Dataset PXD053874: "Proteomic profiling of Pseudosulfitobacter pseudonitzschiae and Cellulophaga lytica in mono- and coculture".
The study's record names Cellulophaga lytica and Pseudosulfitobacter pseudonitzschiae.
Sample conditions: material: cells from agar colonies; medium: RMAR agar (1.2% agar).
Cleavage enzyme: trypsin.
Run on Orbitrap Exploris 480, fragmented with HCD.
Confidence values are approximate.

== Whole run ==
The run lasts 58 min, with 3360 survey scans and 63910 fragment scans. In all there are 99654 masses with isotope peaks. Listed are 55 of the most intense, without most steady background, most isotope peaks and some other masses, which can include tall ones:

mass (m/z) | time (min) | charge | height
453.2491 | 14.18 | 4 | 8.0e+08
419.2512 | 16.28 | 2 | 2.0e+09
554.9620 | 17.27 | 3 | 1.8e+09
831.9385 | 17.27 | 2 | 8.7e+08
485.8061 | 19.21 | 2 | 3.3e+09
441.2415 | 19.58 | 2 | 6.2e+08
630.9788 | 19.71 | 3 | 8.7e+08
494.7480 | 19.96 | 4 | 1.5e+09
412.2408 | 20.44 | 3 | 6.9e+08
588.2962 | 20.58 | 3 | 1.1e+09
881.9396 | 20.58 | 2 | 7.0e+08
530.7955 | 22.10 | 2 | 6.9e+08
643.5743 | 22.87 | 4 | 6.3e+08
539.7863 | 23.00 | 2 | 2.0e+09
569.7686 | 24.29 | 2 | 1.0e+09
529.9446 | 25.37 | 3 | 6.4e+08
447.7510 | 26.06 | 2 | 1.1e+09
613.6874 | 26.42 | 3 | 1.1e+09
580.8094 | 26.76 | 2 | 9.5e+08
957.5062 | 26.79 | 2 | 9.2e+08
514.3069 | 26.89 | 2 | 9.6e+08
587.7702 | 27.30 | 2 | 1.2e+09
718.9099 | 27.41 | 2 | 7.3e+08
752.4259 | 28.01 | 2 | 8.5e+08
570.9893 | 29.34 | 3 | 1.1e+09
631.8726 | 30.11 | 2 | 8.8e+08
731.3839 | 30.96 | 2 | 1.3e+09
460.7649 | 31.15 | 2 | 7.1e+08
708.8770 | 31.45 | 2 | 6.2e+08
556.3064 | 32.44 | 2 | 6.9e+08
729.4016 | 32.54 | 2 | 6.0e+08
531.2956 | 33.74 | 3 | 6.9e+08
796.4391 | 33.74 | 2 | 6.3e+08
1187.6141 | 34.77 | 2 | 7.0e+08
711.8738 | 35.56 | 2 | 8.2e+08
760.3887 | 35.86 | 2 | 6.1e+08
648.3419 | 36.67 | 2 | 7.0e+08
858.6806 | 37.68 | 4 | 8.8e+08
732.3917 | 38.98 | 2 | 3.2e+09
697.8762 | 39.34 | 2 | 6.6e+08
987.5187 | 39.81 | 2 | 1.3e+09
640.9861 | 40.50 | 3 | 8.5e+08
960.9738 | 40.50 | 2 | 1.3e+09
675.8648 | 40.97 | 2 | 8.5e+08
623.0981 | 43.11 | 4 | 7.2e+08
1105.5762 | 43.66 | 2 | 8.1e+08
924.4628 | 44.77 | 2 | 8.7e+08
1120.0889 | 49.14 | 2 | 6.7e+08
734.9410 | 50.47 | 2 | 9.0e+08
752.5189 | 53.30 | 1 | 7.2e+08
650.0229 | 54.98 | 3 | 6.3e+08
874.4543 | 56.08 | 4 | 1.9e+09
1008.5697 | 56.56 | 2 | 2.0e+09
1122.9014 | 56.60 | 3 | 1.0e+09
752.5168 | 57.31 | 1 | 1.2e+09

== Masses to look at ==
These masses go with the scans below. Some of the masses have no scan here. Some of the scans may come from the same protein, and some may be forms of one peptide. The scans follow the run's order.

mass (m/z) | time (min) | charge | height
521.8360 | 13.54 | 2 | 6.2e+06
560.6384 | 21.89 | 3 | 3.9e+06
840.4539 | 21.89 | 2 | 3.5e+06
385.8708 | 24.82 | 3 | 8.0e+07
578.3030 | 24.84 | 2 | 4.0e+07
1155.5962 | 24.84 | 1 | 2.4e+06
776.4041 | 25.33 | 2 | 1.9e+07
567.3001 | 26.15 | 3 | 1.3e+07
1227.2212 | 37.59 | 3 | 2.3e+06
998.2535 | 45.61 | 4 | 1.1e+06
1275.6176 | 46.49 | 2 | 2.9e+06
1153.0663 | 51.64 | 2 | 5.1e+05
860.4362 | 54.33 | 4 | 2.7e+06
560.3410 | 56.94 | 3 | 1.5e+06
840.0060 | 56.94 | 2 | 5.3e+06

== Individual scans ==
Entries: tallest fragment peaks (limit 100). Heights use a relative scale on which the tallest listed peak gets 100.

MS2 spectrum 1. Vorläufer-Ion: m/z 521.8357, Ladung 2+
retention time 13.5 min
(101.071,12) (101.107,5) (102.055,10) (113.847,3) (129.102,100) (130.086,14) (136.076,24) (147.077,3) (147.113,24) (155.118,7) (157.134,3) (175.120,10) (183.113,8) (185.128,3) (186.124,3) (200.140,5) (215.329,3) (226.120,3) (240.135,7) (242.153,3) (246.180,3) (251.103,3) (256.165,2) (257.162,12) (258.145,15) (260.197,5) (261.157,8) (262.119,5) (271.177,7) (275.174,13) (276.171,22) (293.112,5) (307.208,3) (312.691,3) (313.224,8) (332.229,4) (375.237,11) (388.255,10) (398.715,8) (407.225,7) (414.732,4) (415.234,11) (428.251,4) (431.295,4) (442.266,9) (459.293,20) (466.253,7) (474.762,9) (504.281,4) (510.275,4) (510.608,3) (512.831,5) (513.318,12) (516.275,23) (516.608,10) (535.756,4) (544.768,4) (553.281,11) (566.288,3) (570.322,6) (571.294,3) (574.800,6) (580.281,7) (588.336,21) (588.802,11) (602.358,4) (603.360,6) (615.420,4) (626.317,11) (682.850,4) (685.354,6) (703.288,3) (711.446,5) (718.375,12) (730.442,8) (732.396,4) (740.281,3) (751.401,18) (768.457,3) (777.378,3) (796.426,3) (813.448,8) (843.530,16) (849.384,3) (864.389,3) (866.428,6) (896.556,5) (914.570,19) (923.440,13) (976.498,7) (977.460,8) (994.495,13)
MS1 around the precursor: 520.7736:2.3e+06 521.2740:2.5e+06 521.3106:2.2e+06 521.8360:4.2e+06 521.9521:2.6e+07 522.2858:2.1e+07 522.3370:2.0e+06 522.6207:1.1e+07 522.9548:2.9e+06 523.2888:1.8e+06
Peak identities: no assignments
ID: no confident match
Seems to contain ions of: KALKEAGDYEALQK (3+, m/z 521.95): 147.113 -> y1; 200.140 -> b2; 275.174 -> y2; 313.224 -> b3; 388.255 -> y3; 459.293 -> y4; 588.336 -> y5; 751.401 -> y6; 813.448 -> b8; 866.428 -> y7

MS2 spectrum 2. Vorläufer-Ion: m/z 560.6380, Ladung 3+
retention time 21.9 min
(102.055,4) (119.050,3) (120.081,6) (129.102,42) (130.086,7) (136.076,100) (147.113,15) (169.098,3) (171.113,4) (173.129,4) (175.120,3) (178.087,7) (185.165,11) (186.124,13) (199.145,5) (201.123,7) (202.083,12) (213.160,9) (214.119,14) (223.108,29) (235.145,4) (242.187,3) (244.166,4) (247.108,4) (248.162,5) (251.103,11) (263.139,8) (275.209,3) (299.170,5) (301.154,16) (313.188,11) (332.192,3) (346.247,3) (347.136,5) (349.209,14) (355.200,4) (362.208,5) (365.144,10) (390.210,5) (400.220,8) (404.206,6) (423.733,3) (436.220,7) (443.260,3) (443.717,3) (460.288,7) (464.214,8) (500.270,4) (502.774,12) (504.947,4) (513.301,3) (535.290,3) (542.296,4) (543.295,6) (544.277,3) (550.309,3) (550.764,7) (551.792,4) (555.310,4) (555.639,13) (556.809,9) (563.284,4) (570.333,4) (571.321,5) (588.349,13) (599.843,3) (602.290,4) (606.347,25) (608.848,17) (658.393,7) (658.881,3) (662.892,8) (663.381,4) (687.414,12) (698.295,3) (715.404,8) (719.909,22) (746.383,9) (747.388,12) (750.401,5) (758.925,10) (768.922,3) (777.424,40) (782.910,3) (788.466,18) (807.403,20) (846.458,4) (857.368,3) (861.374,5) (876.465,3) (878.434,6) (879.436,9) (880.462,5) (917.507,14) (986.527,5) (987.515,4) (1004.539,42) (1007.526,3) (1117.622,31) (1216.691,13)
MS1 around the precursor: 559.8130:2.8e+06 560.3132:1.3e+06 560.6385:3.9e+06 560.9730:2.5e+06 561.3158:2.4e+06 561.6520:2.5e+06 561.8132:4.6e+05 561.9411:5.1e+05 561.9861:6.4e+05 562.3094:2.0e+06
Peak identities: 147.113 -> y1; 275.209 -> y2; 346.247 -> y3; 460.288 -> y4; 588.349 -> y5; 687.414 -> y6; 788.466 -> y7; 917.507 -> y8; 1004.539 -> y9; 502.774 -> y9²⁺; 1117.622 -> y10; 1216.691 -> y11; 608.848 -> y11²⁺; 715.404 -> y13²⁺; 758.925 -> y14²⁺; 251.103 -> b2; 365.144 -> b3; 464.214 -> b4; 563.284 -> b5; 129.102 -> y1-H2O; 130.086 -> y1-NH3; 443.260 -> y4-NH3; 571.321 -> y5-NH3; 986.527 -> y9-H2O; 987.515 -> y9-NH3; 550.309 -> y10-H2O²⁺; 599.843 -> y11-H2O²⁺; 750.401 -> y14-NH3²⁺; 347.136 -> b3-H2O; 746.383 -> b7-NH3; 223.108 -> a2; 436.220 -> a4; 535.290 -> a5; 173.129 -> int LS-CO; 185.165 -> int VL-CO; 186.124 -> int NV-CO; 199.145 -> int VV; 201.123 -> int LS; 202.083 -> int SN; 213.160 -> int VL; 214.119 -> int NV; 301.154 -> int SNV; 313.188 -> int NVV; 400.220 -> int SNVV; 102.055 -> E immonium; 136.076 -> Y immonium
ID: YSNVVLSETVQNAKK (very strong)
Protein: Uncharacterized protein (Celly_1095, F0RFH6)

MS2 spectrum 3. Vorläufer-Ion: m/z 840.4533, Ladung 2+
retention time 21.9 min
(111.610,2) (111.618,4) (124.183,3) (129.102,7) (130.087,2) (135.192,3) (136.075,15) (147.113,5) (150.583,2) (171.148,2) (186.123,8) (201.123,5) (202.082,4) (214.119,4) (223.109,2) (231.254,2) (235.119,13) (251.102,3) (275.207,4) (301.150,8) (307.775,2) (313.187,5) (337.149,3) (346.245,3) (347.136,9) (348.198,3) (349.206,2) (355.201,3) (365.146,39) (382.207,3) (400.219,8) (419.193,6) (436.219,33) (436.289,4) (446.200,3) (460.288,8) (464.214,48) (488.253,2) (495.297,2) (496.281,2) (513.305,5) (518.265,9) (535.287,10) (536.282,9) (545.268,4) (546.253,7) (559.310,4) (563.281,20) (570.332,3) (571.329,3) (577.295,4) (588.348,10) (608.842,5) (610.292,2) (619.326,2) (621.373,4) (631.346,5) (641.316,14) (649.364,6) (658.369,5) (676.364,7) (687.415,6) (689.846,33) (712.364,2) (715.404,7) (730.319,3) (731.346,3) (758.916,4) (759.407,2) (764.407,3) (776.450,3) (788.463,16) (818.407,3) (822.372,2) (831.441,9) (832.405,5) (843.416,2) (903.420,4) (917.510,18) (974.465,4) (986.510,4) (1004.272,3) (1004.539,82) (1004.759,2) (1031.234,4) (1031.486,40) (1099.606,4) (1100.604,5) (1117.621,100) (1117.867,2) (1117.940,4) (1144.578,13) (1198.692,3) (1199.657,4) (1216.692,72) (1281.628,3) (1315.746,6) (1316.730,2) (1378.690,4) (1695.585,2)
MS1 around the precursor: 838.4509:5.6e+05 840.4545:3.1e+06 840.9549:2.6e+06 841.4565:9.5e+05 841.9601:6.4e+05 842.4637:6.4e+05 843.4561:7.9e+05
Same neutral mass as scan 2, at another charge and at about the same time. The peaks in common include that scan's y7, y8, y9, y10, y11, y11²⁺, y13²⁺ and y14²⁺.
Peak identities: 147.113 -> y1; 275.207 -> y2; 346.245 -> y3; 460.288 -> y4; 588.348 -> y5; 687.415 -> y6; 788.463 -> y7; 917.510 -> y8; 1004.539 -> y9; 1117.621 -> y10; 559.310 -> y10²⁺; 1216.692 -> y11; 608.842 -> y11²⁺; 1315.746 -> y12; 715.404 -> y13²⁺; 758.916 -> y14²⁺; 251.102 -> b2; 365.146 -> b3; 464.214 -> b4; 563.281 -> b5; 676.364 -> b6; 129.102 -> y1-H2O; 130.087 -> y1-NH3; 1099.606 -> y10-H2O; 1100.604 -> y10-NH3; 1198.692 -> y11-H2O; 1199.657 -> y11-NH3; 347.136 -> b3-H2O; 446.200 -> b4-H2O; 545.268 -> b5-H2O; 546.253 -> b5-NH3; 223.109 -> a2; 337.149 -> a3; 436.219 -> a4; 535.287 -> a5; 831.441 -> precursor-H2O²⁺; 186.123 -> int NV-CO; 201.123 -> int LS; 202.082 -> int SN; 214.119 -> int NV; 301.150 -> int SNV; 313.187 -> int NVV; 400.219 -> int SNVV; 136.075 -> Y immonium
ID: YSNVVLSETVQNAKK (very strong)
Protein: Uncharacterized protein (Celly_1095, F0RFH6)

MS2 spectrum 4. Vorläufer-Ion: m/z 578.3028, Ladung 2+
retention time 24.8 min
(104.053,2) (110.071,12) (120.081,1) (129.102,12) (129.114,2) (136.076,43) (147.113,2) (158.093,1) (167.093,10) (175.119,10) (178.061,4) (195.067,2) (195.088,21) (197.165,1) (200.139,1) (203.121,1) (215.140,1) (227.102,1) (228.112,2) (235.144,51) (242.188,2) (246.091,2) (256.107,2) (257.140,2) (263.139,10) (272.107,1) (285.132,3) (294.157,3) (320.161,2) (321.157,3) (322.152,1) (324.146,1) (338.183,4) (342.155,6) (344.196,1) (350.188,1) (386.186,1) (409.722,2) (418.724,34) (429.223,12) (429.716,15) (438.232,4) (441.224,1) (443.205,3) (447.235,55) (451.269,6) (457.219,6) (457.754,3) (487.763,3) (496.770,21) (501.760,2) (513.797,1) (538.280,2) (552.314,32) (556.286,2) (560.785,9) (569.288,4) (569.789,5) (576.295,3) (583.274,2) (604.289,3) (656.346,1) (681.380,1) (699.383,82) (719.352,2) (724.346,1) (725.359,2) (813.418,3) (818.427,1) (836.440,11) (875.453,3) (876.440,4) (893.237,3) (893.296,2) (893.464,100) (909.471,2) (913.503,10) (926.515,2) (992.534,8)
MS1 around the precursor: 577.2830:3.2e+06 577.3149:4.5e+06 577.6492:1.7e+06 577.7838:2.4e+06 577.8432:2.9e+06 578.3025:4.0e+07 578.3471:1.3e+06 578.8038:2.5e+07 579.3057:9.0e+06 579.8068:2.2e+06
Peak identities: 175.119 -> y1; 338.183 -> y2; 451.269 -> y3; 552.314 -> y4; 699.383 -> y5; 836.440 -> y6; 418.724 -> y6²⁺; 893.464 -> y7; 447.235 -> y7²⁺; 992.534 -> y8; 496.770 -> y8²⁺; 263.139 -> b2; 320.161 -> b3; 457.219 -> b4; 604.289 -> b5; 818.427 -> b7; 158.093 -> y1-NH3; 321.157 -> y2-NH3; 409.722 -> y6-H2O²⁺; 875.453 -> y7-H2O; 876.440 -> y7-NH3; 438.232 -> y7-H2O²⁺; 487.763 -> y8-H2O²⁺; 235.144 -> a2; 429.223 -> a4; 576.295 -> a5; 569.789 -> precursor-NH3²⁺; 167.093 -> int GH-CO; 195.088 -> int GH; 215.140 -> int TL; 257.140 -> int HF-CO; 285.132 -> int HF; 294.157 -> int VGH; 342.155 -> int GHF; 386.186 -> int HFT; 441.224 -> int VGHF; 443.205 -> int GHFT; 110.071 -> H immonium; 120.081 -> F immonium; 129.114 -> R immonium; 136.076 -> Y immonium
ID: YVGHFTLYR (very strong)
Protein: Two component regulator three Y domain-containing protein (Celly_0238, F0RH35)

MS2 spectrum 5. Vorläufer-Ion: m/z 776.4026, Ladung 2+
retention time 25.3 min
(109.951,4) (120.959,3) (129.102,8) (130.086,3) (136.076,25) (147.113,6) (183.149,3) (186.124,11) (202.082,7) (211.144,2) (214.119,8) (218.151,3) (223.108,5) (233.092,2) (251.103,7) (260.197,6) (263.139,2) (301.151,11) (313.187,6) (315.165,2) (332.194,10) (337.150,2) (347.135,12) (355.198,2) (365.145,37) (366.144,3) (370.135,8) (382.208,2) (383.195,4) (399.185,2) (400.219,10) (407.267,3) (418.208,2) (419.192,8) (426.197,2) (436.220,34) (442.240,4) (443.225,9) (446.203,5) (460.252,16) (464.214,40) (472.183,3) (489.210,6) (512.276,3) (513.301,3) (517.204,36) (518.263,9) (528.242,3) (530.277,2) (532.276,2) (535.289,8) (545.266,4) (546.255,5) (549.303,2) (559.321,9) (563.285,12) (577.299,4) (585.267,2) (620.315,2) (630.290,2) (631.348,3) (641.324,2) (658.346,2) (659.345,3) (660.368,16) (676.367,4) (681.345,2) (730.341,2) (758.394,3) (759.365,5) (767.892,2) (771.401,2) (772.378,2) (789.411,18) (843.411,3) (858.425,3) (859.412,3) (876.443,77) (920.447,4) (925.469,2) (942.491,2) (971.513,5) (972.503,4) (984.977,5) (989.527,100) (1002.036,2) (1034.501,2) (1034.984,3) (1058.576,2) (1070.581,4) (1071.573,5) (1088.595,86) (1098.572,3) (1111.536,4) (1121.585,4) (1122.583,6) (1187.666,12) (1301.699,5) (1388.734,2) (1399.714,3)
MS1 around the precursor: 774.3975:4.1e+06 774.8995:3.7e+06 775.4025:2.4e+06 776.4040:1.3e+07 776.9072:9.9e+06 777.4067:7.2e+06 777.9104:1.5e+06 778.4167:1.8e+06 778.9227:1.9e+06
Relative to scan 3, the neutral mass is about 128.10 Da lighter. Recurring here: that scan's b2, b3, b4, b5, b6 and y1. Shifted by that mass: that scan's y4 to 332.194 (y3 here), y5 to 460.252 (y4 here), y6 to 559.321 (y5 here), y7 to 660.368 (y6 here), y8 to 789.411 (y7 here).
Peak identities: 147.113 -> y1; 218.151 -> y2; 332.194 -> y3; 460.252 -> y4; 559.321 -> y5; 660.368 -> y6; 789.411 -> y7; 876.443 -> y8; 989.527 -> y9; 1088.595 -> y10; 1187.666 -> y11; 1301.699 -> y12; 1388.734 -> y13; 251.103 -> b2; 365.145 -> b3; 464.214 -> b4; 563.285 -> b5; 676.367 -> b6; 129.102 -> y1-H2O; 130.086 -> y1-NH3; 315.165 -> y3-NH3; 442.240 -> y4-H2O; 443.225 -> y4-NH3; 771.401 -> y7-H2O; 772.378 -> y7-NH3; 858.425 -> y8-H2O; 859.412 -> y8-NH3; 971.513 -> y9-H2O; 972.503 -> y9-NH3; 1070.581 -> y10-H2O; 1071.573 -> y10-NH3; 233.092 -> b2-H2O; 347.135 -> b3-H2O; 446.203 -> b4-H2O; 546.255 -> b5-NH3; 659.345 -> b6-NH3; 223.108 -> a2; 337.150 -> a3; 436.220 -> a4; 535.289 -> a5; 767.892 -> precursor-NH3²⁺; 186.124 -> int NV-CO; 202.082 -> int SN; 214.119 -> int NV; 301.151 -> int SNV; 313.187 -> int NVV; 400.219 -> int SNVV; 136.076 -> Y immonium
ID: YSNVVLSETVQNAK (strong)
Protein: Uncharacterized protein (Celly_1095, F0RFH6)

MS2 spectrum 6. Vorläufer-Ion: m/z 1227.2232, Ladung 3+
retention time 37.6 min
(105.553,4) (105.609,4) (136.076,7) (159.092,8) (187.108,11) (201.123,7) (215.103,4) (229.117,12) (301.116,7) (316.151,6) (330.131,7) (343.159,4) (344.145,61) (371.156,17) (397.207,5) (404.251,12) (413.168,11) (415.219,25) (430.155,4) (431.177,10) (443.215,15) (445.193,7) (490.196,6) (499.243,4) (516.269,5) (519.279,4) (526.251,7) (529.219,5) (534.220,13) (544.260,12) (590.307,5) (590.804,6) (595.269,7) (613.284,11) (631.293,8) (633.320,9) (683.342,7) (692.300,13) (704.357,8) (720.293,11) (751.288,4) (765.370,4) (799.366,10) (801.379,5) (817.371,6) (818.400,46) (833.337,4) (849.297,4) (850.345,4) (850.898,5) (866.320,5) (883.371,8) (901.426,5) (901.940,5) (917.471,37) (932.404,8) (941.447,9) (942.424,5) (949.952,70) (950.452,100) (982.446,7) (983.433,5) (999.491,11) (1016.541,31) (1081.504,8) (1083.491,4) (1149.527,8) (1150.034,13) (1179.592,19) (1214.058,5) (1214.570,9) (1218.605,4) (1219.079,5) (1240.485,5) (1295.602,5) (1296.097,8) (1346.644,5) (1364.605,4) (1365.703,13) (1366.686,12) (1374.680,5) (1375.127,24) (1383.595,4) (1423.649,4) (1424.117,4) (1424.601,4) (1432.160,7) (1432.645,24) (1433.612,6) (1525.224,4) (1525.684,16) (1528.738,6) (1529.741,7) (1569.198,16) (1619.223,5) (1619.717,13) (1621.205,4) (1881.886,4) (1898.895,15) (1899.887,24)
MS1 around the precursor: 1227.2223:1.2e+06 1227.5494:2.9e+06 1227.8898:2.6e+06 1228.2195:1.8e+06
Peak identities: 404.251 -> y3; 519.279 -> y4; 633.320 -> y5; 704.357 -> y6; 818.400 -> y7; 917.471 -> y8; 1016.541 -> y9; 1179.592 -> y10; 590.307 -> y10²⁺; 1365.703 -> y11; 683.342 -> y11²⁺; 1528.738 -> y12; 850.898 -> y14²⁺; 901.426 -> y15²⁺; 1898.895 -> y16; 949.952 -> y16²⁺; 999.491 -> y17²⁺; 1149.527 -> y20²⁺; 1214.058 -> y21²⁺; 1295.602 -> y22²⁺; 1432.160 -> y25²⁺; 1619.223 -> y28²⁺; 229.117 -> b2; 344.145 -> b3; 443.215 -> b4; 544.260 -> b5; 631.293 -> b6; 817.371 -> b7; 932.404 -> b8; 801.379 -> y7-NH3; 1881.886 -> y16-NH3; 941.447 -> y16-NH3²⁺; 1423.649 -> y25-NH3²⁺; 526.251 -> b5-H2O; 613.284 -> b6-H2O; 799.366 -> b7-H2O; 201.123 -> a2; 316.151 -> a3; 415.219 -> a4; 516.269 -> a5; 187.108 -> int DV-CO; 215.103 -> int DV; 301.116 -> int EGN; 330.131 -> int DDV; 343.159 -> int NEV; 371.156 -> int PTGD; 430.155 -> int EGNE; 431.177 -> int DDVT; 490.196 -> int TSWD; 534.220 -> int PTGDY; 136.076 -> Y immonium; 159.092 -> W immonium; 590.804 -> y10²⁺+i; 950.452 -> y16²⁺+i; 1150.034 -> y20²⁺+i; 1214.570 -> y21²⁺+i; 1296.097 -> y22²⁺+i; 1529.741 -> y12+i; 1619.717 -> y28²⁺+i; 1899.887 -> y16+i
ID: LDDVTSWDGTYEGNEVPTGDYWYVVNANDKEK (very strong)
Protein: Two component regulator three Y domain-containing protein (Celly_0238, F0RH35)

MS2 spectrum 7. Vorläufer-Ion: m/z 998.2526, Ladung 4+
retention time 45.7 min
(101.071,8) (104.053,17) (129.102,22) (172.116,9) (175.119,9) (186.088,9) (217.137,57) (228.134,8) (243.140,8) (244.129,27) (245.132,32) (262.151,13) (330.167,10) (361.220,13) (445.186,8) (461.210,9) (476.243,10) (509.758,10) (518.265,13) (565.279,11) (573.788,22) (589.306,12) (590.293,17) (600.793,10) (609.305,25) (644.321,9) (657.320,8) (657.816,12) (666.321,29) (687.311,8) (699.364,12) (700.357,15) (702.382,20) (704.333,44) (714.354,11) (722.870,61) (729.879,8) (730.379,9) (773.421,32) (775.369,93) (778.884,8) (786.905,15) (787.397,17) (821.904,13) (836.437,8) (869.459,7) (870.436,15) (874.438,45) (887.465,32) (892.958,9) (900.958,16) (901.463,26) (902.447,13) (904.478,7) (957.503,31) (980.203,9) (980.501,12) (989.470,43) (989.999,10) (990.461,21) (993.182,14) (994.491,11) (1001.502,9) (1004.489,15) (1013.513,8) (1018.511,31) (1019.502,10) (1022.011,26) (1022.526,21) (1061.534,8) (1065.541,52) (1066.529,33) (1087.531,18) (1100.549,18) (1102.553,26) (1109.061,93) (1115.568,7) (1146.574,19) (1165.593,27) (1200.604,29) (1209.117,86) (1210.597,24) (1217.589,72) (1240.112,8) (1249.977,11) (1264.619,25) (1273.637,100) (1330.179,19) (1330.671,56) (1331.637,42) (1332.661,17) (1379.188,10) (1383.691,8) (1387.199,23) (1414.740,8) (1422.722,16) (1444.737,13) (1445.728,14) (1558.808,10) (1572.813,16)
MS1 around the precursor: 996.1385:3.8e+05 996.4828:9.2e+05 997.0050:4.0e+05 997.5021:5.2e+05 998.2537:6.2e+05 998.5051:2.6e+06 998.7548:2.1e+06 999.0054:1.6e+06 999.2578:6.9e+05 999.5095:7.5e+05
Peak identities: 175.119 -> y1; 262.151 -> y2; 361.220 -> y3; 476.243 -> y4; 590.293 -> y5; 704.333 -> y6; 775.369 -> y7; 874.438 -> y8; 989.470 -> y9; 1102.553 -> y10; 1330.671 -> y12; 729.879 -> y13²⁺; 1572.813 -> y14; 786.905 -> y14²⁺; 836.437 -> y15²⁺; 900.958 -> y16²⁺; 957.503 -> y17²⁺; 1022.011 -> y18²⁺; 1065.541 -> y19²⁺; 1109.061 -> y20²⁺; 1165.593 -> y21²⁺; 1209.117 -> y22²⁺; 1273.637 -> y23²⁺; 1330.179 -> y24²⁺; 1422.722 -> y26²⁺; 245.132 -> b2; 461.210 -> b4; 589.306 -> b5; 702.382 -> b6; 773.421 -> b7; 887.465 -> b8; 1018.511 -> b9; 509.758 -> b9²⁺; 1146.574 -> b10; 573.788 -> b10²⁺; 1217.589 -> b11; 609.305 -> b11²⁺; 1331.637 -> b12; 666.321 -> b12²⁺; 1444.737 -> b13; 722.870 -> b13²⁺; 787.397 -> b14²⁺; 1387.199 -> b25²⁺; 1558.808 -> b28²⁺; 1210.597 -> b33³⁺; 687.311 -> y6-NH3; 1013.513 -> y18-NH3²⁺; 1100.549 -> y20-NH3²⁺; 1264.619 -> y23-H2O²⁺; 869.459 -> b8-H2O; 870.436 -> b8-NH3; 565.279 -> b10-NH3²⁺; 600.793 -> b11-NH3²⁺; 657.320 -> b12-H2O²⁺; 657.816 -> b12-NH3²⁺; 714.354 -> b13-NH3²⁺; 778.884 -> b14-NH3²⁺; 821.904 -> b15-H2O²⁺; 1200.604 -> b22-H2O²⁺; 217.137 -> a2; 186.088 -> int AN; 228.134 -> int NI; 244.129 -> int DK; 330.167 -> int LTD; 445.186 -> int ANMQ; 101.071 -> Q immonium; 104.053 -> M immonium; 730.379 -> y13²⁺+i; 901.463 -> y16²⁺+i
ID: MLTDKLANMQANIESLSSEIEVNKIDLDVANNDVSR (very strong)
Protein: Uncharacterized protein (Celly_1095, F0RFH6)

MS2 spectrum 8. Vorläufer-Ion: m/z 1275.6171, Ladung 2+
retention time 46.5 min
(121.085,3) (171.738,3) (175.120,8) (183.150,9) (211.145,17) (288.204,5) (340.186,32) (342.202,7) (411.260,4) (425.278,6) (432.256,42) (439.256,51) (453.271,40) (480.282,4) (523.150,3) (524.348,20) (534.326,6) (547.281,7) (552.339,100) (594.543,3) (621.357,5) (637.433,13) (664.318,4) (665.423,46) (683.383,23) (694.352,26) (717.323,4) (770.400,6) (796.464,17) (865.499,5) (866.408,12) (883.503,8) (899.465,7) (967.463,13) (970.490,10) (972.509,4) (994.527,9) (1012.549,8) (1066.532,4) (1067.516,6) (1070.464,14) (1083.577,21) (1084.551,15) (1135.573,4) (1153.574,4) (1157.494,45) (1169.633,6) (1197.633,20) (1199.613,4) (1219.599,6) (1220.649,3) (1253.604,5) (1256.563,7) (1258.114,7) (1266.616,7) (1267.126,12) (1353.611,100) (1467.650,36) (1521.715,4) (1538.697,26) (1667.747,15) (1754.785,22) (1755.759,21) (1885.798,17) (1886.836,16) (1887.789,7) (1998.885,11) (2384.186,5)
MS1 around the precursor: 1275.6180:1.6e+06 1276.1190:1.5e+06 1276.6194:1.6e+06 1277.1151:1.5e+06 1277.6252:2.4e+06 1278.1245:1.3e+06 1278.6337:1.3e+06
Peak identities: 175.120 -> y1; 288.204 -> y2; 432.256 -> y4; 547.281 -> y5; 694.352 -> y6; 866.408 -> y8; 967.463 -> y9; 1070.464 -> y10; 1157.494 -> y11; 1256.563 -> y12; 1353.611 -> y13; 1467.650 -> y14; 1538.697 -> y15; 1667.747 -> y16; 1754.785 -> y17; 1885.798 -> y18; 1998.885 -> y19; 211.145 -> b2; 453.271 -> b4; 552.339 -> b5; 665.423 -> b6; 796.464 -> b7; 883.503 -> b8; 1012.549 -> b9; 1083.577 -> b10; 1197.633 -> b11; 534.326 -> b5-H2O; 865.499 -> b8-H2O; 994.527 -> b9-H2O; 183.150 -> a2; 425.278 -> a4; 524.348 -> a5; 637.433 -> a6; 1169.633 -> a11; 1266.616 -> precursor-H2O²⁺; 1267.126 -> precursor-NH3²⁺; 340.186 -> int PLE; 342.202 -> int LEV; 439.256 -> int PLEV; 683.383 -> int PLEVIM
ID: IPLEVIMSEANPVSCTGDFDGSIR (strong)
Protein: Two component regulator three Y domain-containing protein (Celly_0238, F0RH35)

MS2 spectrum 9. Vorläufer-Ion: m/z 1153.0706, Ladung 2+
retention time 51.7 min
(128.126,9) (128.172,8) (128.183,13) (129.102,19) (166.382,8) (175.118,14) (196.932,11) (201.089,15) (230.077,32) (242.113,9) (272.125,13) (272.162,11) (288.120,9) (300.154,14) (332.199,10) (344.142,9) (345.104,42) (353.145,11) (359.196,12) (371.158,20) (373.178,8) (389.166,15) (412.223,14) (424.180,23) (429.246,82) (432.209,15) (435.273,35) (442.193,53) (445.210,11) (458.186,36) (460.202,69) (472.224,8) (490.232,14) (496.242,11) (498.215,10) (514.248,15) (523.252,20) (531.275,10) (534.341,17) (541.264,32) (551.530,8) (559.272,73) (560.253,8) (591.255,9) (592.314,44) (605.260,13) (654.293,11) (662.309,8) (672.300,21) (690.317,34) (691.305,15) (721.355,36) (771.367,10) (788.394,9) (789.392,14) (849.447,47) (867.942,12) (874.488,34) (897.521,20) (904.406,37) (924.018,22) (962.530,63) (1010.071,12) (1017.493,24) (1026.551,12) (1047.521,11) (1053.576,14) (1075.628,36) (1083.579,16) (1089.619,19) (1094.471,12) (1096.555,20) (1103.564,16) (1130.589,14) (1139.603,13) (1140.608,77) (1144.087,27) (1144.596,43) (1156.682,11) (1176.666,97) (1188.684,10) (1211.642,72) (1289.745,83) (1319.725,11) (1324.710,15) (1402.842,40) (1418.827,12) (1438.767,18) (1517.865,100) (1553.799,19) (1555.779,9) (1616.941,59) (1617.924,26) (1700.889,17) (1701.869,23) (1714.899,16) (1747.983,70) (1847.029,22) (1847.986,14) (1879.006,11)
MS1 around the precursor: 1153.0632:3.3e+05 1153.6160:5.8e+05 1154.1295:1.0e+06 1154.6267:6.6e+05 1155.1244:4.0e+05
Peak identities: 175.118 -> y1; 435.273 -> y3; 534.341 -> y4; 897.521 -> y7; 1026.551 -> y8; 1083.579 -> y9; 1140.608 -> y10; 1211.642 -> y11; 1324.710 -> y12; 1438.767 -> y13; 1553.799 -> y14; 1700.889 -> y15; 230.077 -> b2; 345.104 -> b3; 458.186 -> b4; 605.260 -> b5; 1094.471 -> b9
ID: NDDLFFDNLAGGETYVVFIR (strong)
Protein: Two component regulator three Y domain-containing protein (Celly_0238, F0RH35)
Probably mixed in: AESTAVMVDIITILKEYPNAK (2+, m/z 1153.62): 201.089 -> b2; 288.120 -> b3; 389.166 -> b4; 429.246 -> y4; 460.202 -> b5; 559.272 -> b6; 690.317 -> b7; 721.355 -> y6; 849.447 -> y7; 904.406 -> b9; 962.530 -> y8; 1017.493 -> b10; 1176.666 -> y10; 1289.745 -> y11; 1517.865 -> y13; 1847.029 -> y16

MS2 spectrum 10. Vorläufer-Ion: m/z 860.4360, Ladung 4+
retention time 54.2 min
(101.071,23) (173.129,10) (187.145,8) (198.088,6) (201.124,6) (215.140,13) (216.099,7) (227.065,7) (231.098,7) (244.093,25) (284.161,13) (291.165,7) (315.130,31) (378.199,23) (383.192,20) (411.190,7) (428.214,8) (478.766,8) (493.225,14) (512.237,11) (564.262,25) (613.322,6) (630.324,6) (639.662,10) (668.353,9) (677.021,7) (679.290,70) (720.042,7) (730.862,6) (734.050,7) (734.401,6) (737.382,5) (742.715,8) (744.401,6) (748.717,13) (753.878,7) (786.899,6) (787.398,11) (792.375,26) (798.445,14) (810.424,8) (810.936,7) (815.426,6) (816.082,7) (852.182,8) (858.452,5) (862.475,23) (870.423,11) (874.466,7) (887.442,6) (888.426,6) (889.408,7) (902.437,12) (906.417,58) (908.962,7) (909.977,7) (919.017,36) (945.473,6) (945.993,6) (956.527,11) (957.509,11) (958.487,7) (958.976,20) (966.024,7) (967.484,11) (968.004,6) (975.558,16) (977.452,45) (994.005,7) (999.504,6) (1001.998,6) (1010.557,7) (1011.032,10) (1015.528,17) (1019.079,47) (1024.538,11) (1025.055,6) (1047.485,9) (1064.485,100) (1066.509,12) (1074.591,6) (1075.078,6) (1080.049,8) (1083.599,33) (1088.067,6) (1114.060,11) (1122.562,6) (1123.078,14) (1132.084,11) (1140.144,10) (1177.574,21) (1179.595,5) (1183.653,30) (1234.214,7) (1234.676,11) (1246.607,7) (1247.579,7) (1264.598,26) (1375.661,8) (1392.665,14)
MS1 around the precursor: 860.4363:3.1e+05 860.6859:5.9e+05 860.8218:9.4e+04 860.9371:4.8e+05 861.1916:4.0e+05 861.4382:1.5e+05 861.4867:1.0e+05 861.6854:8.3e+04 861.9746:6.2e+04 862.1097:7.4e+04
Peak identities: no assignments
ID: no confident match

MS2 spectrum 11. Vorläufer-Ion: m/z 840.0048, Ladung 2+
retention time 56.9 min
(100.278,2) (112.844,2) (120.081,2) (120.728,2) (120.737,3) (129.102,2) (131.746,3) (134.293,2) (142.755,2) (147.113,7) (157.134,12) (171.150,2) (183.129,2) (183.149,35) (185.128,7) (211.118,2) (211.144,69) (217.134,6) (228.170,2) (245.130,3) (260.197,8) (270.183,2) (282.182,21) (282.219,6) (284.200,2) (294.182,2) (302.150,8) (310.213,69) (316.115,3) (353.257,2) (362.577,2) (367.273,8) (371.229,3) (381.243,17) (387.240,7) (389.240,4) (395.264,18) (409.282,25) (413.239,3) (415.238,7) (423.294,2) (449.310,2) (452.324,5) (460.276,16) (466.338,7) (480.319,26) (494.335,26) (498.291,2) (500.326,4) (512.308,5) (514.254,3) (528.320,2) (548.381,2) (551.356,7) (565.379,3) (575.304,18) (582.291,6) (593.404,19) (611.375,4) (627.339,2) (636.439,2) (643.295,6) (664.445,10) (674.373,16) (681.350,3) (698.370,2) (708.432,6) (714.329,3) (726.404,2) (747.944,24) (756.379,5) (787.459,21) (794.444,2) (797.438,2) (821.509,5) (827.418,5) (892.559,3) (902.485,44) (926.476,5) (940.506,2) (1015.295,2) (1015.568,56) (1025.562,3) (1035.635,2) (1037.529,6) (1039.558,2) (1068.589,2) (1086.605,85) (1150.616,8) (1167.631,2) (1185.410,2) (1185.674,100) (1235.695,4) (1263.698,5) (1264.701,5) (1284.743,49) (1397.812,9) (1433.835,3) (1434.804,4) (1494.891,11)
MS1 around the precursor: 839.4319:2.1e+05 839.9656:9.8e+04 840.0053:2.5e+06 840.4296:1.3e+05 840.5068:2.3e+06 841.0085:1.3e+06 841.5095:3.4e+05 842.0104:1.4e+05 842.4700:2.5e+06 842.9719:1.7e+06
Peak identities: 147.113 -> y1; 260.197 -> y2; 389.240 -> y3; 460.276 -> y4; 575.304 -> y5; 674.373 -> y6; 787.459 -> y7; 902.485 -> y8; 1015.568 -> y9; 1086.605 -> y10; 1185.674 -> y11; 1284.743 -> y12; 1494.891 -> y14; 747.944 -> y14²⁺; 185.128 -> b2; 282.182 -> b3; 395.264 -> b4; 494.335 -> b5; 593.404 -> b6; 664.445 -> b7; 892.559 -> b9; 129.102 -> y1-H2O; 371.229 -> y3-H2O; 1068.589 -> y10-H2O; 157.134 -> a2; 367.273 -> a4; 466.338 -> a5; 183.149 -> int LP-CO; 211.144 -> int LP; 270.183 -> int VVA; 284.200 -> int VAL; 310.213 -> int PLV; 316.115 -> int DAE; 409.282 -> int PLVV; 413.239 -> int ALDL; 423.294 -> int LPLV; 480.319 -> int PLVVA
ID: ALPLVVALDLVDAEIK (very strong)
Protein: Two component regulator three Y domain-containing protein (Celly_0238, F0RH35)

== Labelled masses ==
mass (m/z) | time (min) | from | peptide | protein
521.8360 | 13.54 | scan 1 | not assigned | -
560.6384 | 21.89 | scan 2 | YSNVVLSETVQNAKK | Uncharacterized protein (F0RFH6)
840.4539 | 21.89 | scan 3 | YSNVVLSETVQNAKK | Uncharacterized protein (F0RFH6)
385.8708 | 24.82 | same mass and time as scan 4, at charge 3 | YVGHFTLYR | Two component regulator three Y domain-containing protein (F0RH35)
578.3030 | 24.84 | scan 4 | YVGHFTLYR | Two component regulator three Y domain-containing protein (F0RH35)
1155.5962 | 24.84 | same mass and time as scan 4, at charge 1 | YVGHFTLYR | Two component regulator three Y domain-containing protein (F0RH35)
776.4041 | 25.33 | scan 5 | YSNVVLSETVQNAK | Uncharacterized protein (F0RFH6)
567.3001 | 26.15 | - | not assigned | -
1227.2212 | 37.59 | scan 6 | LDDVTSWDGTYEGNEVPTGDYWYVVNANDKEK | Two component regulator three Y domain-containing protein (F0RH35)
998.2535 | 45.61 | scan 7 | MLTDKLANMQANIESLSSEIEVNKIDLDVANNDVSR | Uncharacterized protein (F0RFH6)
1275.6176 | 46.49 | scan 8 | IPLEVIMSEANPVSCTGDFDGSIR | Two component regulator three Y domain-containing protein (F0RH35)
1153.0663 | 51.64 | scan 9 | NDDLFFDNLAGGETYVVFIR | Two component regulator three Y domain-containing protein (F0RH35)
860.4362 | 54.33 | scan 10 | not assigned | -
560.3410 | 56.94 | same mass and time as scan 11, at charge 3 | ALPLVVALDLVDAEIK | Two component regulator three Y domain-containing protein (F0RH35)
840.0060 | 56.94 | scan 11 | ALPLVVALDLVDAEIK | Two component regulator three Y domain-containing protein (F0RH35)

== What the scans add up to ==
- Scans 2, 3, 5 and 7: 3 peptides of Uncharacterized protein (Celly_1095, F0RFH6). These scans cover residues 48-83 and 124-138 of its 298 residues.
- Scans 4, 6, 8, 9 and 11: 5 peptides of Two component regulator three Y domain-containing protein (Celly_0238, F0RH35). These scans cover residues 2292-2307, 2388-2411, 2531-2550, 2765-2796 and 2799-2807 of its 2807 residues.